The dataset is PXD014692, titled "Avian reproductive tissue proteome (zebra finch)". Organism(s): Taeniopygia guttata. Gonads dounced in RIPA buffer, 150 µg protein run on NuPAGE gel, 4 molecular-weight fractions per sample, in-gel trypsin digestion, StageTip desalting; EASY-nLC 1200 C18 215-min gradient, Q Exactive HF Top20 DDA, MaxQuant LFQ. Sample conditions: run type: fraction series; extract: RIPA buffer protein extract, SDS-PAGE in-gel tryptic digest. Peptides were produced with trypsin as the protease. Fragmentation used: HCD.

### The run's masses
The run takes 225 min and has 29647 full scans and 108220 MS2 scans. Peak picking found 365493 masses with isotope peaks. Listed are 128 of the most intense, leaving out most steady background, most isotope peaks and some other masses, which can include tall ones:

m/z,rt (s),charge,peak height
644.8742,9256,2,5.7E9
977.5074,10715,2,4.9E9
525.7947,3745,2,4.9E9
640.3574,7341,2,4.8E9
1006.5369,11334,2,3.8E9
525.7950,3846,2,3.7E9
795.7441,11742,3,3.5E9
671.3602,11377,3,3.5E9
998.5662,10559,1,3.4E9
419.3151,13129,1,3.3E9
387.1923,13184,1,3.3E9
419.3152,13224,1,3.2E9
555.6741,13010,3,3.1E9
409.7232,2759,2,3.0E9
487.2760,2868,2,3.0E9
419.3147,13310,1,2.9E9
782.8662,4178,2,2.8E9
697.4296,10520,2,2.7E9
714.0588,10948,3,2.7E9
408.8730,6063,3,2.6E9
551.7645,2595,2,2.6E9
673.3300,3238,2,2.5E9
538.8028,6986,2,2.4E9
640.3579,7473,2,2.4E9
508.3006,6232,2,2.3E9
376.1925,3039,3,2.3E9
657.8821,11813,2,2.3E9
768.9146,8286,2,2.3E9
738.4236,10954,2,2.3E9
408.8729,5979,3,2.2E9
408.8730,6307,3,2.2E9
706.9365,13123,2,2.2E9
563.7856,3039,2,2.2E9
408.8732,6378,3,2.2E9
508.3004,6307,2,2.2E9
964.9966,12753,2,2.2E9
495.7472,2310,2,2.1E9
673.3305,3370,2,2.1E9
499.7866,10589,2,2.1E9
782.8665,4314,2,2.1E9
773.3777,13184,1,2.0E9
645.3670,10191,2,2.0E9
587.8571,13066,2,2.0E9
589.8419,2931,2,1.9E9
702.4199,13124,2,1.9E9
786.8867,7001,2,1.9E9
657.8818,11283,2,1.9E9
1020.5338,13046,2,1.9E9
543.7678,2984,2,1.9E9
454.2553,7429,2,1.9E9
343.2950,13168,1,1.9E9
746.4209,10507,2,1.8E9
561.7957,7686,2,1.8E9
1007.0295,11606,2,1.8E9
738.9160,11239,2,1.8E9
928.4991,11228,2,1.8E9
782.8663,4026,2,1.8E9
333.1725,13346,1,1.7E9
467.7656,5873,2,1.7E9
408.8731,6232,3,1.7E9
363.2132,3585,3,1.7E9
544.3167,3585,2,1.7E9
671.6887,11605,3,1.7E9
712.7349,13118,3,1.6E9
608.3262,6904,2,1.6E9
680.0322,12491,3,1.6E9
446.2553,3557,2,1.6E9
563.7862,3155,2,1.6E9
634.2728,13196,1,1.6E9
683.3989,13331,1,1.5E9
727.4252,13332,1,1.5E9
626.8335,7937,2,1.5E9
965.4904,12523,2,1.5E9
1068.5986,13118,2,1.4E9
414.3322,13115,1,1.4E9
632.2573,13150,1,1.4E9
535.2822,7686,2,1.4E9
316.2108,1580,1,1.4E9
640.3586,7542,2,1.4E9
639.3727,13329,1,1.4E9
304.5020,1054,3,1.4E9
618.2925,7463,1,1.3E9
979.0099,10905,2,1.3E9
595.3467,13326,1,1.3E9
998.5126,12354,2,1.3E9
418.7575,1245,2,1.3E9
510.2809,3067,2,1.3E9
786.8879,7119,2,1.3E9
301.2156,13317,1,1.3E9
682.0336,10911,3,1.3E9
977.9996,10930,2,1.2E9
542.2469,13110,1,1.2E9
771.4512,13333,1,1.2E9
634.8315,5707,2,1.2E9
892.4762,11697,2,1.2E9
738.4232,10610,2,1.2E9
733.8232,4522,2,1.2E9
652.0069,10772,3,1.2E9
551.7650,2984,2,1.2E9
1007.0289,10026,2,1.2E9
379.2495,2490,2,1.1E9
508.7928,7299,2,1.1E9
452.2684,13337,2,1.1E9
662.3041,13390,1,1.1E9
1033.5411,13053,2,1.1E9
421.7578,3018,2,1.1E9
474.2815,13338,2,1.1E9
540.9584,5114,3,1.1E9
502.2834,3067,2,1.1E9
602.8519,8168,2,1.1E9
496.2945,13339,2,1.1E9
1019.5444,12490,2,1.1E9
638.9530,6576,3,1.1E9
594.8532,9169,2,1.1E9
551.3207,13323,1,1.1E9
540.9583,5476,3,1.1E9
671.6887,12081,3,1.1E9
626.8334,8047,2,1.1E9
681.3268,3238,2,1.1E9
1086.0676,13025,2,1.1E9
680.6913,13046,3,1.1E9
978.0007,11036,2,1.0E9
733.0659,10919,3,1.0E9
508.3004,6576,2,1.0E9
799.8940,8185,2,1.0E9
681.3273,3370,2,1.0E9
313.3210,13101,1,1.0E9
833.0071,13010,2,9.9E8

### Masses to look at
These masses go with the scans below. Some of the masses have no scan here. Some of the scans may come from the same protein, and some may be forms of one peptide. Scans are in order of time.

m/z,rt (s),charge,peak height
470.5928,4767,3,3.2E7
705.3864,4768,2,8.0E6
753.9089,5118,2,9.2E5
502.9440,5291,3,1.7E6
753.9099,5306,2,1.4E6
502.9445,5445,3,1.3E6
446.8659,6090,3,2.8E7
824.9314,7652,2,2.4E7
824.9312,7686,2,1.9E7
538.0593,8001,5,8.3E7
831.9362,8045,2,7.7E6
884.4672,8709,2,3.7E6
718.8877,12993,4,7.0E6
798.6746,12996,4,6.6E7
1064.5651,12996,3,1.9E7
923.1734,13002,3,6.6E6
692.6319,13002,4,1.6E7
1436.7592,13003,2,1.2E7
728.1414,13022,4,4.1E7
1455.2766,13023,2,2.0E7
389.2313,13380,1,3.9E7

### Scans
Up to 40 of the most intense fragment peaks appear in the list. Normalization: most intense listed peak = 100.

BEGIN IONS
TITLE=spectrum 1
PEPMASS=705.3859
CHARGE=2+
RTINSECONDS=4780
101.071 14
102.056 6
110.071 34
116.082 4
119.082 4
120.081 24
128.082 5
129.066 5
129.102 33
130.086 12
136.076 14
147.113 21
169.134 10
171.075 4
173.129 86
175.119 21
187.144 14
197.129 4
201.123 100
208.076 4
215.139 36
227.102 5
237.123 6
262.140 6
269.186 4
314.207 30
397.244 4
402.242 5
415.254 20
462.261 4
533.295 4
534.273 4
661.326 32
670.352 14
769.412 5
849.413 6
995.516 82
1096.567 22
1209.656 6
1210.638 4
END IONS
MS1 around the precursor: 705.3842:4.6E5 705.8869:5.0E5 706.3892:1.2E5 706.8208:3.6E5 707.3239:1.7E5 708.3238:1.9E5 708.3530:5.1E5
Peak labels:
147.113 → y1+
262.140 → y2+
462.261 → y4+
533.295 → y5+
670.352 → y6+
769.412 → y7+
995.516 → y9+
1096.567 → y10+
1209.656 → y11+
201.123 → b2+
314.207 → b3+
415.254 → b4+
129.102 → y1-H2O+
130.086 → y1-NH3+
397.244 → b4-H2O+
173.129 → a2+
187.144 → internal LT-CO
197.129 → internal LT-H2O
215.139 → internal LT
227.102 → internal PE
102.056 → imm(E)
110.071 → imm(H)
Sequences that fit: {"SLLTPEVHASLDK": "99%"}
From: Hemoglobin alpha, subunit A (HBAA, B5G3P7) (or a close relative)

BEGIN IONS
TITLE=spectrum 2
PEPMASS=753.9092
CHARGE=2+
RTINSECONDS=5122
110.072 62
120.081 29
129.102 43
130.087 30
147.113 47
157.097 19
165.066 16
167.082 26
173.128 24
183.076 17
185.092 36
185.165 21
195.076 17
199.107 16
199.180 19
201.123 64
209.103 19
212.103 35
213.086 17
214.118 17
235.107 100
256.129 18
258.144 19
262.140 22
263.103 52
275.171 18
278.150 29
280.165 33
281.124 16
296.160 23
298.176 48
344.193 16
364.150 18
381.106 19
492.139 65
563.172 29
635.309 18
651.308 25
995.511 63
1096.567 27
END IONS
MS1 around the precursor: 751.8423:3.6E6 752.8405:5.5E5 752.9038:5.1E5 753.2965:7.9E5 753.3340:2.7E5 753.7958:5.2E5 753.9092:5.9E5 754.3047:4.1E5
Relative to scan 1, the neutral mass is about 97.05 Da heavier. The peaks in common include scan 1's y1+, y2+, y9+ and y10+. Shifted by that mass: scan 1's b2+ to 298.176 (b3+ here).
Peak labels:
147.113 → y1+
262.140 → y2+
995.511 → y9+
1096.567 → y10+
185.092 → b2+
298.176 → b3+
129.102 → y1-H2O+
130.087 → y1-NH3+
167.082 → b2-H2O+
280.165 → b3-H2O+
157.097 → a2+
110.072 → imm(H)
Sequences that fit: {"PSLLTPEVHASLDK": "90%"}
From: Hemoglobin alpha, subunit A (HBAA, B5G3P7) (or a close relative)

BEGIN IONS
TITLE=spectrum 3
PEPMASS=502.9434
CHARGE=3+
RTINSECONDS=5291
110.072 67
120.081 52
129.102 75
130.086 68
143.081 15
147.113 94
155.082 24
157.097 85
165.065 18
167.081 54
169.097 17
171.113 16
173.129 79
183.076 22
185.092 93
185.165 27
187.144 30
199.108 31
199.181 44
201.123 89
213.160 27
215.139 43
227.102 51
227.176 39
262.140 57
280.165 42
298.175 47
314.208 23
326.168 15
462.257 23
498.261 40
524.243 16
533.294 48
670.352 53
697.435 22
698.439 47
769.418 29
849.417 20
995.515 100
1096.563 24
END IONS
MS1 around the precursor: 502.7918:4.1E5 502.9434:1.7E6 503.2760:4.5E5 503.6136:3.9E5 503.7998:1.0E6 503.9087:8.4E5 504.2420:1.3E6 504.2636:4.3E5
Same neutral mass as scan 2, at another charge, but 3 min later. The peaks in common include that scan's b2+, b3+, y1+, y2+, y9+ and y10+.
Peak labels:
147.113 → y1+
262.140 → y2+
462.257 → y4+
533.294 → y5+
670.352 → y6+
769.418 → y7+
995.515 → y9+
498.261 → y9++
1096.563 → y10+
185.092 → b2+
298.175 → b3+
129.102 → y1-H2O+
130.086 → y1-NH3+
167.081 → b2-H2O+
280.165 → b3-H2O+
157.097 → a2+
171.113 → internal TP-CO
173.129 → internal SL-CO
187.144 → internal LT-CO
199.108 → internal TP
199.181 → internal LL-CO
201.123 → internal SL
215.139 → internal LT
227.102 → internal PE
227.176 → internal LL
314.208 → internal SLL
110.072 → imm(H)
Sequences that fit: {"PSLLTPEVHASLDK": "99%"}
From: Hemoglobin alpha, subunit A (HBAA, B5G3P7) (or a close relative)

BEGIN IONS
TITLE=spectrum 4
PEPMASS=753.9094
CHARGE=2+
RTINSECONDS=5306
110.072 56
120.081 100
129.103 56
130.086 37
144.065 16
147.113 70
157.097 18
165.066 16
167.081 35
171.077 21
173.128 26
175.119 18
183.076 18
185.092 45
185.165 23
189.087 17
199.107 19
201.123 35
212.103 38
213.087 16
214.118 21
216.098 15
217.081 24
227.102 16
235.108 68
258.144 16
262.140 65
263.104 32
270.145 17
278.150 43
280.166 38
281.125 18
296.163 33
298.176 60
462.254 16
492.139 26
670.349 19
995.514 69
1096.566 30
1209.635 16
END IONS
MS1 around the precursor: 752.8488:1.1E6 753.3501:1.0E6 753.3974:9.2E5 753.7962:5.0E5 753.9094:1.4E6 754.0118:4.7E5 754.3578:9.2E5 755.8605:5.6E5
Same precursor as scan 2, but 3 min later. Shared peaks include scan 2's b2+, b3+, y1+, y2+, y9+ and y10+.
Peak labels:
147.113 → y1+
262.140 → y2+
462.254 → y4+
670.349 → y6+
995.514 → y9+
1096.566 → y10+
1209.635 → y11+
185.092 → b2+
298.176 → b3+
129.103 → y1-H2O+
130.086 → y1-NH3+
167.081 → b2-H2O+
280.166 → b3-H2O+
157.097 → a2+
173.128 → internal SL-CO
199.107 → internal TP
201.123 → internal SL
227.102 → internal PE
110.072 → imm(H)
Sequences that fit: {"PSLLTPEVHASLDK": "99%"}
From: Hemoglobin alpha, subunit A (HBAA, B5G3P7) (or a close relative)

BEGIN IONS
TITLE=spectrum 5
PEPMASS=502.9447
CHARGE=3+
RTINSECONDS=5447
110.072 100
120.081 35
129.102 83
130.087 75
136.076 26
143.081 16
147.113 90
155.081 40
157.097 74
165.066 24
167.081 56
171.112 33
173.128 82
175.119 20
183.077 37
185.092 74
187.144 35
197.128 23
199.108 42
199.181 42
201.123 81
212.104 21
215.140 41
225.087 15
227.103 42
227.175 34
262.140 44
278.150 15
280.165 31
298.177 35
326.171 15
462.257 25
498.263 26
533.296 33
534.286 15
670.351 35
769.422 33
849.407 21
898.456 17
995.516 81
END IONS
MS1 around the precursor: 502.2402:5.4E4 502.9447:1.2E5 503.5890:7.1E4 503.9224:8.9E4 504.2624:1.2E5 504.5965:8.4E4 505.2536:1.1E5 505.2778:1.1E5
The same precursor as scan 3, but 3 min later. The peaks in common include scan 3's y1+, y2+, y4+, y5+, y6+, y7+, y9+ and y9++.
Peak labels:
147.113 → y1+
262.140 → y2+
462.257 → y4+
533.296 → y5+
670.351 → y6+
769.422 → y7+
898.456 → y8+
995.516 → y9+
498.263 → y9++
185.092 → b2+
298.177 → b3+
129.102 → y1-H2O+
130.087 → y1-NH3+
167.081 → b2-H2O+
280.165 → b3-H2O+
157.097 → a2+
171.112 → internal TP-CO
173.128 → internal SL-CO
187.144 → internal LT-CO
197.128 → internal LT-H2O
199.108 → internal TP
199.181 → internal LL-CO
201.123 → internal SL
215.140 → internal LT
227.103 → internal PE
227.175 → internal LL
326.171 → internal PEV
110.072 → imm(H)
Sequences that fit: {"PSLLTPEVHASLDK": "99%"}
From: Hemoglobin alpha, subunit A (HBAA, B5G3P7) (or a close relative)

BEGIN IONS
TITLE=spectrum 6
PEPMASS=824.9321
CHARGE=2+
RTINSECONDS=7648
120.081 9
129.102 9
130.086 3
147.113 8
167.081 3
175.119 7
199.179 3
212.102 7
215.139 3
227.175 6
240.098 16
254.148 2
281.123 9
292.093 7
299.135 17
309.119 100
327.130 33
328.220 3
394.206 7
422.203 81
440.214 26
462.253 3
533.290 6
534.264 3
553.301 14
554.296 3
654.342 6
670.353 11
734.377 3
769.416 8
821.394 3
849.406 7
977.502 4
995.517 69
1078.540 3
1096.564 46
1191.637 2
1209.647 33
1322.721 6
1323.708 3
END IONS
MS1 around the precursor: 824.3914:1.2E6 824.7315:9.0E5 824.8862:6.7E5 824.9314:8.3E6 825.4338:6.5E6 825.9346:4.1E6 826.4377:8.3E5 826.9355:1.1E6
Against scan 5, this peptide measures about 142.04 Da heavier. Recurring here: scan 5's y1+, y4+, y5+, y6+, y7+ and y9+. Moved by the same mass: that scan's b2+ to 327.130 (b3+ here), b3+ to 440.214 (b4+ here).
Peak labels:
147.113 → y1+
462.253 → y4+
533.290 → y5+
670.353 → y6+
769.416 → y7+
995.517 → y9+
1096.564 → y10+
1209.647 → y11+
1322.721 → y12+
240.098 → b2+
327.130 → b3+
440.214 → b4+
553.301 → b5+
654.342 → b6+
129.102 → y1-H2O+
130.086 → y1-NH3+
977.502 → y9-H2O+
1078.540 → y10-H2O+
1191.637 → y11-H2O+
309.119 → b3-H2O+
422.203 → b4-H2O+
734.377 → b7-NH3+
212.102 → a2+
299.135 → a3+
199.179 → internal LL-CO
215.139 → internal LT
227.175 → internal LL
328.220 → internal LLT
534.264 → internal PEVHA
Sequences that fit: {"[Formyl]-NPSLLTPEVHASLDK": "90%"}
From: Hemoglobin alpha, subunit A (HBAA, B5G3P7) (or a close relative)

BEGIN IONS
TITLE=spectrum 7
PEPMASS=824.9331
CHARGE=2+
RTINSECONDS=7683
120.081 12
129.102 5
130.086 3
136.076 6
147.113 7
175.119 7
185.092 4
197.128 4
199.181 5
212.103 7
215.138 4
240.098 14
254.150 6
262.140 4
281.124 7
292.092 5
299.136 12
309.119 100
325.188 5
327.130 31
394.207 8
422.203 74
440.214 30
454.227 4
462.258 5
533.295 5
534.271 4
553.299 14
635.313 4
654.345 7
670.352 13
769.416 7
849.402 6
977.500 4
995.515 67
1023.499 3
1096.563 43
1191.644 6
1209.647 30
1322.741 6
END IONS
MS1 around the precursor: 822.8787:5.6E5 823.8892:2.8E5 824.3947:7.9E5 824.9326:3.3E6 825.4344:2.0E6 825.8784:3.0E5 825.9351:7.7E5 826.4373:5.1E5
The same precursor as scan 6. The peaks in common include scan 6's y4+, y5+, y6+, y7+, y9+, y10+, y11+ and y12+.
Peak labels:
147.113 → y1+
262.140 → y2+
462.258 → y4+
533.295 → y5+
670.352 → y6+
769.416 → y7+
995.515 → y9+
1096.563 → y10+
1209.647 → y11+
1322.741 → y12+
240.098 → b2+
327.130 → b3+
440.214 → b4+
553.299 → b5+
654.345 → b6+
129.102 → y1-H2O+
130.086 → y1-NH3+
977.500 → y9-H2O+
1191.644 → y11-H2O+
309.119 → b3-H2O+
422.203 → b4-H2O+
212.103 → a2+
299.136 → a3+
185.092 → internal PS
197.128 → internal LT-H2O
215.138 → internal LT
534.271 → internal PEVHA
Sequences that fit: {"[Formyl]-NPSLLTPEVHASLDK": "90%"}
From: Hemoglobin alpha, subunit A (HBAA, B5G3P7) (or a close relative)

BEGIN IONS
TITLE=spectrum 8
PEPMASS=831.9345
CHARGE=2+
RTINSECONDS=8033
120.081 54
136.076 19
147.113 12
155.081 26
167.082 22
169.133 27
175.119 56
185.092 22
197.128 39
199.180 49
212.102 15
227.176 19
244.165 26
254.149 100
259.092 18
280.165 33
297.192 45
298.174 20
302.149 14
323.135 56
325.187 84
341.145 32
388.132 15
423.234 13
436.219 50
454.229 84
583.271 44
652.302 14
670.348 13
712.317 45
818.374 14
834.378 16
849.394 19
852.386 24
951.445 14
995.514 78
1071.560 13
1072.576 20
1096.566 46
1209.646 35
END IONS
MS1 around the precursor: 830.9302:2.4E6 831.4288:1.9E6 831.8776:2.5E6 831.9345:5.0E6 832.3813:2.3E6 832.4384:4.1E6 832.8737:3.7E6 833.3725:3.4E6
Peak labels:
147.113 → y1+
670.348 → y6+
995.514 → y9+
1096.566 → y10+
1209.646 → y11+
341.145 → b3+
454.229 → b4+
323.135 → b3-H2O+
436.219 → b4-H2O+
280.165 → internal PSL-H2O
298.174 → internal PSL
Sequences that fit: {"[Acetyl]-NPSLLTPEVHASLDK": "30%"}
From: Hemoglobin alpha, subunit A (HBAA, B5G3P7) (or a close relative), if the peptide is right

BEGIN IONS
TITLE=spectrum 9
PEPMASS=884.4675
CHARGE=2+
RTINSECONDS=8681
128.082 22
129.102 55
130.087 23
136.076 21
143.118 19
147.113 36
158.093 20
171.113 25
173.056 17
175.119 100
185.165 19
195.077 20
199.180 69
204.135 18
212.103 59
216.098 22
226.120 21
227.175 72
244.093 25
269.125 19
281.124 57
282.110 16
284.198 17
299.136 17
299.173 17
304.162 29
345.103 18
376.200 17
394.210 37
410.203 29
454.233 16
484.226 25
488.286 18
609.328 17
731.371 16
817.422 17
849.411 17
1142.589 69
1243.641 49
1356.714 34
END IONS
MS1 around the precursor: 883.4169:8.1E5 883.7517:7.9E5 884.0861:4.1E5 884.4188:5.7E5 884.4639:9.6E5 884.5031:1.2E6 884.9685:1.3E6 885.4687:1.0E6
Peak labels:
609.328 → y5+
817.422 → y7+
1142.589 → y10+
1243.641 → y11+
1356.714 → y12+
212.103 → b2+
299.136 → b3+
195.077 → b2-NH3+
281.124 → b3-H2O+
282.110 → b3-NH3+
394.210 → b4-H2O+
Sequences that fit: {"NPSLLTPEVHASLDKF": "90%"}
From: Hemoglobin alpha, subunit A (HBAA, B5G3P7) (or a close relative)

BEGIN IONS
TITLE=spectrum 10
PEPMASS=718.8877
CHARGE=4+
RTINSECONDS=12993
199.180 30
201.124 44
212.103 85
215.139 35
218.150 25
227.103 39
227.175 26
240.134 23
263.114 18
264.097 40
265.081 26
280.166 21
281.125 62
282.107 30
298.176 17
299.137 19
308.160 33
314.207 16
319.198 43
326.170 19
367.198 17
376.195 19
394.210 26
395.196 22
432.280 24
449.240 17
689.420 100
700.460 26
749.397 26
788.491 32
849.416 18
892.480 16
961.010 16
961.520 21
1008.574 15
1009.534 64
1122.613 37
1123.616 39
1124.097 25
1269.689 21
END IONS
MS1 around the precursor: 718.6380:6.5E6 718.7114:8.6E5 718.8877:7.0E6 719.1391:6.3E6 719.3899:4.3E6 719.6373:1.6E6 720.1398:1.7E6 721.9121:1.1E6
Peak labels:
218.150 → y2+
319.198 → y3+
432.280 → y4+
689.420 → y7+
788.491 → y8+
1123.616 → y11+
961.520 → y18++
1124.097 → y21++
212.103 → b2+
299.137 → b3+
201.124 → y2-NH3+
281.125 → b3-H2O+
282.107 → b3-NH3+
394.210 → b4-H2O+
395.196 → b4-NH3+
199.180 → internal LL-CO
215.139 → internal LT
227.103 → internal PE
227.175 → internal LL
280.166 → internal PSL-H2O
298.176 → internal PSL
308.160 → internal PEV-H2O
314.207 → internal SLL
326.170 → internal PEV
Sequences that fit: {"NPSLLTPEVHASLDKFLC[Trioxidation]AVGTVLTAK": "35%"}
From: Hemoglobin alpha, subunit A (HBAA, B5G3P7) (or a close relative), if the peptide is right

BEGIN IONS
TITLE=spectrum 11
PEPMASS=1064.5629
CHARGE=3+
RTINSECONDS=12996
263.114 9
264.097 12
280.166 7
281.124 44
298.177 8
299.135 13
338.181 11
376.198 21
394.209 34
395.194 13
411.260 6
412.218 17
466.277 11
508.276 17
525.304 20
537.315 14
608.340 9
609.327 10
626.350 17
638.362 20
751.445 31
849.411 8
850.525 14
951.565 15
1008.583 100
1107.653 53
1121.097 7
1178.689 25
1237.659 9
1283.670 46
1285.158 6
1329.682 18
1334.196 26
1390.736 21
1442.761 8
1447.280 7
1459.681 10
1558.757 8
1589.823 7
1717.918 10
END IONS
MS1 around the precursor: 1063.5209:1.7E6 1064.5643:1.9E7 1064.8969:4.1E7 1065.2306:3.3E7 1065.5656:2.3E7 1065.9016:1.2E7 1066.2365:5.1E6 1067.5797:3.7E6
Peak labels:
338.181 → y2+
466.277 → y3+
537.315 → y4+
638.362 → y5+
751.445 → y6+
951.565 → y8+
1008.583 → y9+
1107.653 → y10+
1178.689 → y11+
1329.682 → y12+
1442.761 → y13+
1589.823 → y14+
1717.918 → y15+
1121.097 → y20++
1283.670 → y23++
1334.196 → y24++
1390.736 → y25++
1447.280 → y26++
299.135 → b3+
412.218 → b4+
525.304 → b5+
626.350 → b6+
281.124 → b3-H2O+
394.209 → b4-H2O+
395.194 → b4-NH3+
508.276 → b5-NH3+
608.340 → b6-H2O+
609.327 → b6-NH3+
280.166 → internal PSL-H2O
298.177 → internal PSL
411.260 → internal PSLL
Sequences that fit: {"NPSLLTPEVHASLDKFLC[Trioxidation]AVGTVLTAKYR": "90%"}
From: Hemoglobin alpha, subunit A (HBAA, B5G3P7) (or a close relative)

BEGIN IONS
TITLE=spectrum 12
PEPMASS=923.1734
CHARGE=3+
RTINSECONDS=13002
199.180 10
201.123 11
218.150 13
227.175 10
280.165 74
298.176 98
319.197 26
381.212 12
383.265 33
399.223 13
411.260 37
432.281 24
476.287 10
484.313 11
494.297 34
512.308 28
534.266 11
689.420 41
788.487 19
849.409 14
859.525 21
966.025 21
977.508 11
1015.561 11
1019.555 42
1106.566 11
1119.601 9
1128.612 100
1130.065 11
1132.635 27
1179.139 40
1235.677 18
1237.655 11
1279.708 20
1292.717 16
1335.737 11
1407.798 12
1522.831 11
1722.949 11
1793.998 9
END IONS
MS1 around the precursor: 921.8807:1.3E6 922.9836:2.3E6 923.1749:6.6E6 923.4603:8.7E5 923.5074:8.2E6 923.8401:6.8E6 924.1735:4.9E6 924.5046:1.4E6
Against scan 5, this peptide measures about 1260.69 Da heavier. Recurring here: scan 5's b3+. Shifted by that mass, divided by the ion's charge: that scan's y1+ to 1407.798 (y13+ here), y2+ to 1522.831 (y14+ here), y4+ to 1722.949 (y16+ here), y5+ to 1793.998 (y17+ here), y9++ to 1128.612 (y21++ here).
Peak labels:
218.150 → y2+
319.197 → y3+
432.281 → y4+
689.420 → y7+
788.487 → y8+
859.525 → y9+
1019.555 → y10+
1132.635 → y11+
1279.708 → y12+
1407.798 → y13+
1522.831 → y14+
1722.949 → y16+
1793.998 → y17+
966.025 → y18++
1015.561 → y19++
1128.612 → y21++
1179.139 → y22++
1235.677 → y23++
1335.737 → y25++
298.176 → b3+
411.260 → b4+
512.308 → b5+
201.123 → y2-NH3+
1119.601 → y21-H2O++
280.165 → b3-H2O+
494.297 → b5-H2O+
383.265 → a4+
484.313 → a5+
199.180 → internal LL-CO
227.175 → internal LL
534.266 → internal PEVHA
Sequences that fit: {"PSLLTPEVHASLDKFLC[Carbamidomethyl]AVGTVLTAK": "99%"}
From: Hemoglobin alpha, subunit A (HBAA, B5G3P7) (or a close relative)

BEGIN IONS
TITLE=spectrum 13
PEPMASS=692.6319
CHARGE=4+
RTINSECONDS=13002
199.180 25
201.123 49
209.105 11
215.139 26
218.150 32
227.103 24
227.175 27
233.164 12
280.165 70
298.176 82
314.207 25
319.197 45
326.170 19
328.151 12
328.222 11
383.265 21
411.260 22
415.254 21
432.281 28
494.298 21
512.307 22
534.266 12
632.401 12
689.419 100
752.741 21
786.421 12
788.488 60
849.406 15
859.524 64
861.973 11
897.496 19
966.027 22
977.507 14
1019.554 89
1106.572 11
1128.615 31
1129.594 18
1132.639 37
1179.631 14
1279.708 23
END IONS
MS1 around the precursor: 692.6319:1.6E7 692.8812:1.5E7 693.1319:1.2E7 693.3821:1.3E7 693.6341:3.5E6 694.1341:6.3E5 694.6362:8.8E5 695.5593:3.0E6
Same neutral mass as scan 12, at another charge and at about the same time. Shared peaks include that scan's y7+, y8+, y9+, y10+, y11+, y12+, y18++ and y21++.
Peak labels:
218.150 → y2+
319.197 → y3+
432.281 → y4+
632.401 → y6+
689.419 → y7+
788.488 → y8+
859.524 → y9+
1019.554 → y10+
1132.639 → y11+
1279.708 → y12+
861.973 → y16++
897.496 → y17++
966.027 → y18++
1128.615 → y21++
752.741 → y21+++
786.421 → y22+++
298.176 → b3+
411.260 → b4+
512.307 → b5+
201.123 → y2-NH3+
415.254 → y4-NH3+
280.165 → b3-H2O+
494.298 → b5-H2O+
383.265 → a4+
199.180 → internal LL-CO
209.105 → internal HA
215.139 → internal LT
227.103 → internal PE
227.175 → internal LL
314.207 → internal SLL
326.170 → internal PEV
328.151 → internal TPE
328.222 → internal LLT
534.266 → internal PEVHA
Sequences that fit: {"PSLLTPEVHASLDKFLC[Carbamidomethyl]AVGTVLTAK": "99%"}
From: Hemoglobin alpha, subunit A (HBAA, B5G3P7) (or a close relative)

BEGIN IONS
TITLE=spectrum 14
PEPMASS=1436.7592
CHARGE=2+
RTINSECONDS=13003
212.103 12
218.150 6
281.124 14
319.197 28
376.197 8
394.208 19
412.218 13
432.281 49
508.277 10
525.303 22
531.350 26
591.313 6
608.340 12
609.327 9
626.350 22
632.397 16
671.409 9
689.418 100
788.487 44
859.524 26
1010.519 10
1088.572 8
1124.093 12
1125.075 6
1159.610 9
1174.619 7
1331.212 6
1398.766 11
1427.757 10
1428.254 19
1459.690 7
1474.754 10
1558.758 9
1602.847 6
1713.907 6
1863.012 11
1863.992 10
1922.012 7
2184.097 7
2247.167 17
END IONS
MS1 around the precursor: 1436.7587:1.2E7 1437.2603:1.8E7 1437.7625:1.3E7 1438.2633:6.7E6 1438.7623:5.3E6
Against scan 11, the neutral mass is about 319.16 Da lighter. Recurring here: scan 11's b4+, b5+ and b6+. Shifted by that mass: that scan's y4+ to 218.150 (y2+ here), y5+ to 319.197 (y3+ here), y6+ to 432.281 (y4+ here), y8+ to 632.397 (y6+ here), y9+ to 689.418 (y7+ here).
Peak labels:
218.150 → y2+
319.197 → y3+
432.281 → y4+
531.350 → y5+
632.397 → y6+
689.418 → y7+
788.487 → y8+
859.524 → y9+
1010.519 → y10+
1398.766 → y13+
1713.907 → y16+
1922.012 → y18+
2247.167 → y21+
1124.093 → y21++
1174.619 → y22++
1331.212 → y25++
212.103 → b2+
412.218 → b4+
525.303 → b5+
626.350 → b6+
1088.572 → b10+
1159.610 → b11+
1474.754 → b14+
1602.847 → b15+
1863.012 → b17+
2184.097 → b20+
671.409 → y7-H2O+
281.124 → b3-H2O+
394.208 → b4-H2O+
508.277 → b5-NH3+
608.340 → b6-H2O+
609.327 → b6-NH3+
1427.757 → p-H2O++
1428.254 → p-NH3++
Sequences that fit: {"NPSLLTPEVHASLDKFLC[Trioxidation]AVGTVLTAK": "90%"}
From: Hemoglobin alpha, subunit A (HBAA, B5G3P7) (or a close relative)

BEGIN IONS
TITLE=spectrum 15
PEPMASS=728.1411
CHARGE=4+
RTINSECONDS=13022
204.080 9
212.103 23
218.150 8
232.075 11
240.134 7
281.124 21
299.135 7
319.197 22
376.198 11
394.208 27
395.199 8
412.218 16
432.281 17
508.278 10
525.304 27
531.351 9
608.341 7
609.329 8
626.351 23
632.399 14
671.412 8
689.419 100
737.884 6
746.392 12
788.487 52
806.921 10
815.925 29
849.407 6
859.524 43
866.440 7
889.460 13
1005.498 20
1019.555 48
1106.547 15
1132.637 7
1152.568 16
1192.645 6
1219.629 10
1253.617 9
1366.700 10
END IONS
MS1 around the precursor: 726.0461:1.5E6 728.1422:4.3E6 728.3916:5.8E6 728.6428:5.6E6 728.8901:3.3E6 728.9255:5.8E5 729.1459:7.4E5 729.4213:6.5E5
Peak labels: -
Sequences that fit: not identified

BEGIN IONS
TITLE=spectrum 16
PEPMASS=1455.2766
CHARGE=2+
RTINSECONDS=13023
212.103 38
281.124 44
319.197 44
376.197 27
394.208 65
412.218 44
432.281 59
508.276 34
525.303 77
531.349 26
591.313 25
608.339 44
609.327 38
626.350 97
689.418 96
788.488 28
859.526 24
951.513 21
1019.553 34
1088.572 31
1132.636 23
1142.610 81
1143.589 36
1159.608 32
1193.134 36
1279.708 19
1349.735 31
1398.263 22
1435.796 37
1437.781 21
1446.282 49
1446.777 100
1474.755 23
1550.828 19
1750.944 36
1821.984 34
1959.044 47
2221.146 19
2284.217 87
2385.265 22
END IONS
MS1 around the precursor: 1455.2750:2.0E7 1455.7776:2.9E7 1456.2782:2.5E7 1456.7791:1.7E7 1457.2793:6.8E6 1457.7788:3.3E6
Compared with scan 14, this peptide measures about 37.03 Da heavier. Shared peaks include that scan's b11+, b14+, y3+, y4+, y5+, y7+, y8+ and y9+. Shifted by that mass: scan 14's b20+ to 2221.146, y13+ to 1435.796, y16+ to 1750.944, y18+ to 1959.044, y21+ to 2284.217.
Peak labels:
319.197 → y3+
432.281 → y4+
531.349 → y5+
689.418 → y7+
788.488 → y8+
859.526 → y9+
1019.553 → y10+
1132.636 → y11+
1279.708 → y12+
1435.796 → y13+
1550.828 → y14+
1750.944 → y16+
1821.984 → y17+
1959.044 → y18+
2284.217 → y21+
1142.610 → y21++
2385.265 → y22+
1193.134 → y22++
1349.735 → y25++
1398.263 → y26++
212.103 → b2+
412.218 → b4+
525.303 → b5+
626.350 → b6+
951.513 → b9+
1088.572 → b10+
1159.608 → b11+
1474.755 → b14+
2221.146 → b20+
281.124 → b3-H2O+
394.208 → b4-H2O+
508.276 → b5-NH3+
608.339 → b6-H2O+
609.327 → b6-NH3+
1446.282 → p-H2O++
1446.777 → p-NH3++
Sequences that fit: {"NPSLLTPEVHASLDK[Formyl]FLC[Carbamidomethyl]AVGTVLTAK": "90%"}
From: Hemoglobin alpha, subunit A (HBAA, B5G3P7) (or a close relative)

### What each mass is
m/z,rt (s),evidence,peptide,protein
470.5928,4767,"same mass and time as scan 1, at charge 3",SLLTPEVHASLDK,HBAA (or a close relative)
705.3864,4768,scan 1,SLLTPEVHASLDK,HBAA (or a close relative)
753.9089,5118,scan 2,PSLLTPEVHASLDK,HBAA (or a close relative)
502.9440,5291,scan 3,PSLLTPEVHASLDK,HBAA (or a close relative)
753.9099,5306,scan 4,PSLLTPEVHASLDK,HBAA (or a close relative)
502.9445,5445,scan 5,PSLLTPEVHASLDK,HBAA (or a close relative)
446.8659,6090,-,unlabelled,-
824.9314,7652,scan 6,[Formyl]-NPSLLTPEVHASLDK,HBAA (or a close relative)
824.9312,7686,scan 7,[Formyl]-NPSLLTPEVHASLDK,HBAA (or a close relative)
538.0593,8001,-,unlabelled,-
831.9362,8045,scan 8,[Acetyl]-NPSLLTPEVHASLDK (only a guess),"HBAA (or a close relative), if the peptide is right"
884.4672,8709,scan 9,NPSLLTPEVHASLDKF,HBAA (or a close relative)
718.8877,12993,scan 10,NPSLLTPEVHASLDKFLC[Trioxidation]AVGTVLTAK (only a guess),"HBAA (or a close relative), if the peptide is right"
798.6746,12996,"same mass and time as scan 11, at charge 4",NPSLLTPEVHASLDKFLC[Trioxidation]AVGTVLTAKYR,HBAA (or a close relative)
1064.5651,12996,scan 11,NPSLLTPEVHASLDKFLC[Trioxidation]AVGTVLTAKYR,HBAA (or a close relative)
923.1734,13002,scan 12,PSLLTPEVHASLDKFLC[Carbamidomethyl]AVGTVLTAK,HBAA (or a close relative)
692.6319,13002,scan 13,PSLLTPEVHASLDKFLC[Carbamidomethyl]AVGTVLTAK,HBAA (or a close relative)
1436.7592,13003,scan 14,NPSLLTPEVHASLDKFLC[Trioxidation]AVGTVLTAK,HBAA (or a close relative)
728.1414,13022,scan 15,unlabelled,-
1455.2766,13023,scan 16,NPSLLTPEVHASLDK[Formyl]FLC[Carbamidomethyl]AVGTVLTAK,HBAA (or a close relative)
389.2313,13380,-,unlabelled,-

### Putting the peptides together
- Scans 1, 2, 3, 4, 5, 6, 7, 9, 11, 12, 13, 14 and 16: 7 peptides of Hemoglobin alpha, subunit A (HBAA, B5G3P7). These scans cover residues 114-142 of its 142 residues. Scans 8 and 10 may belong here too.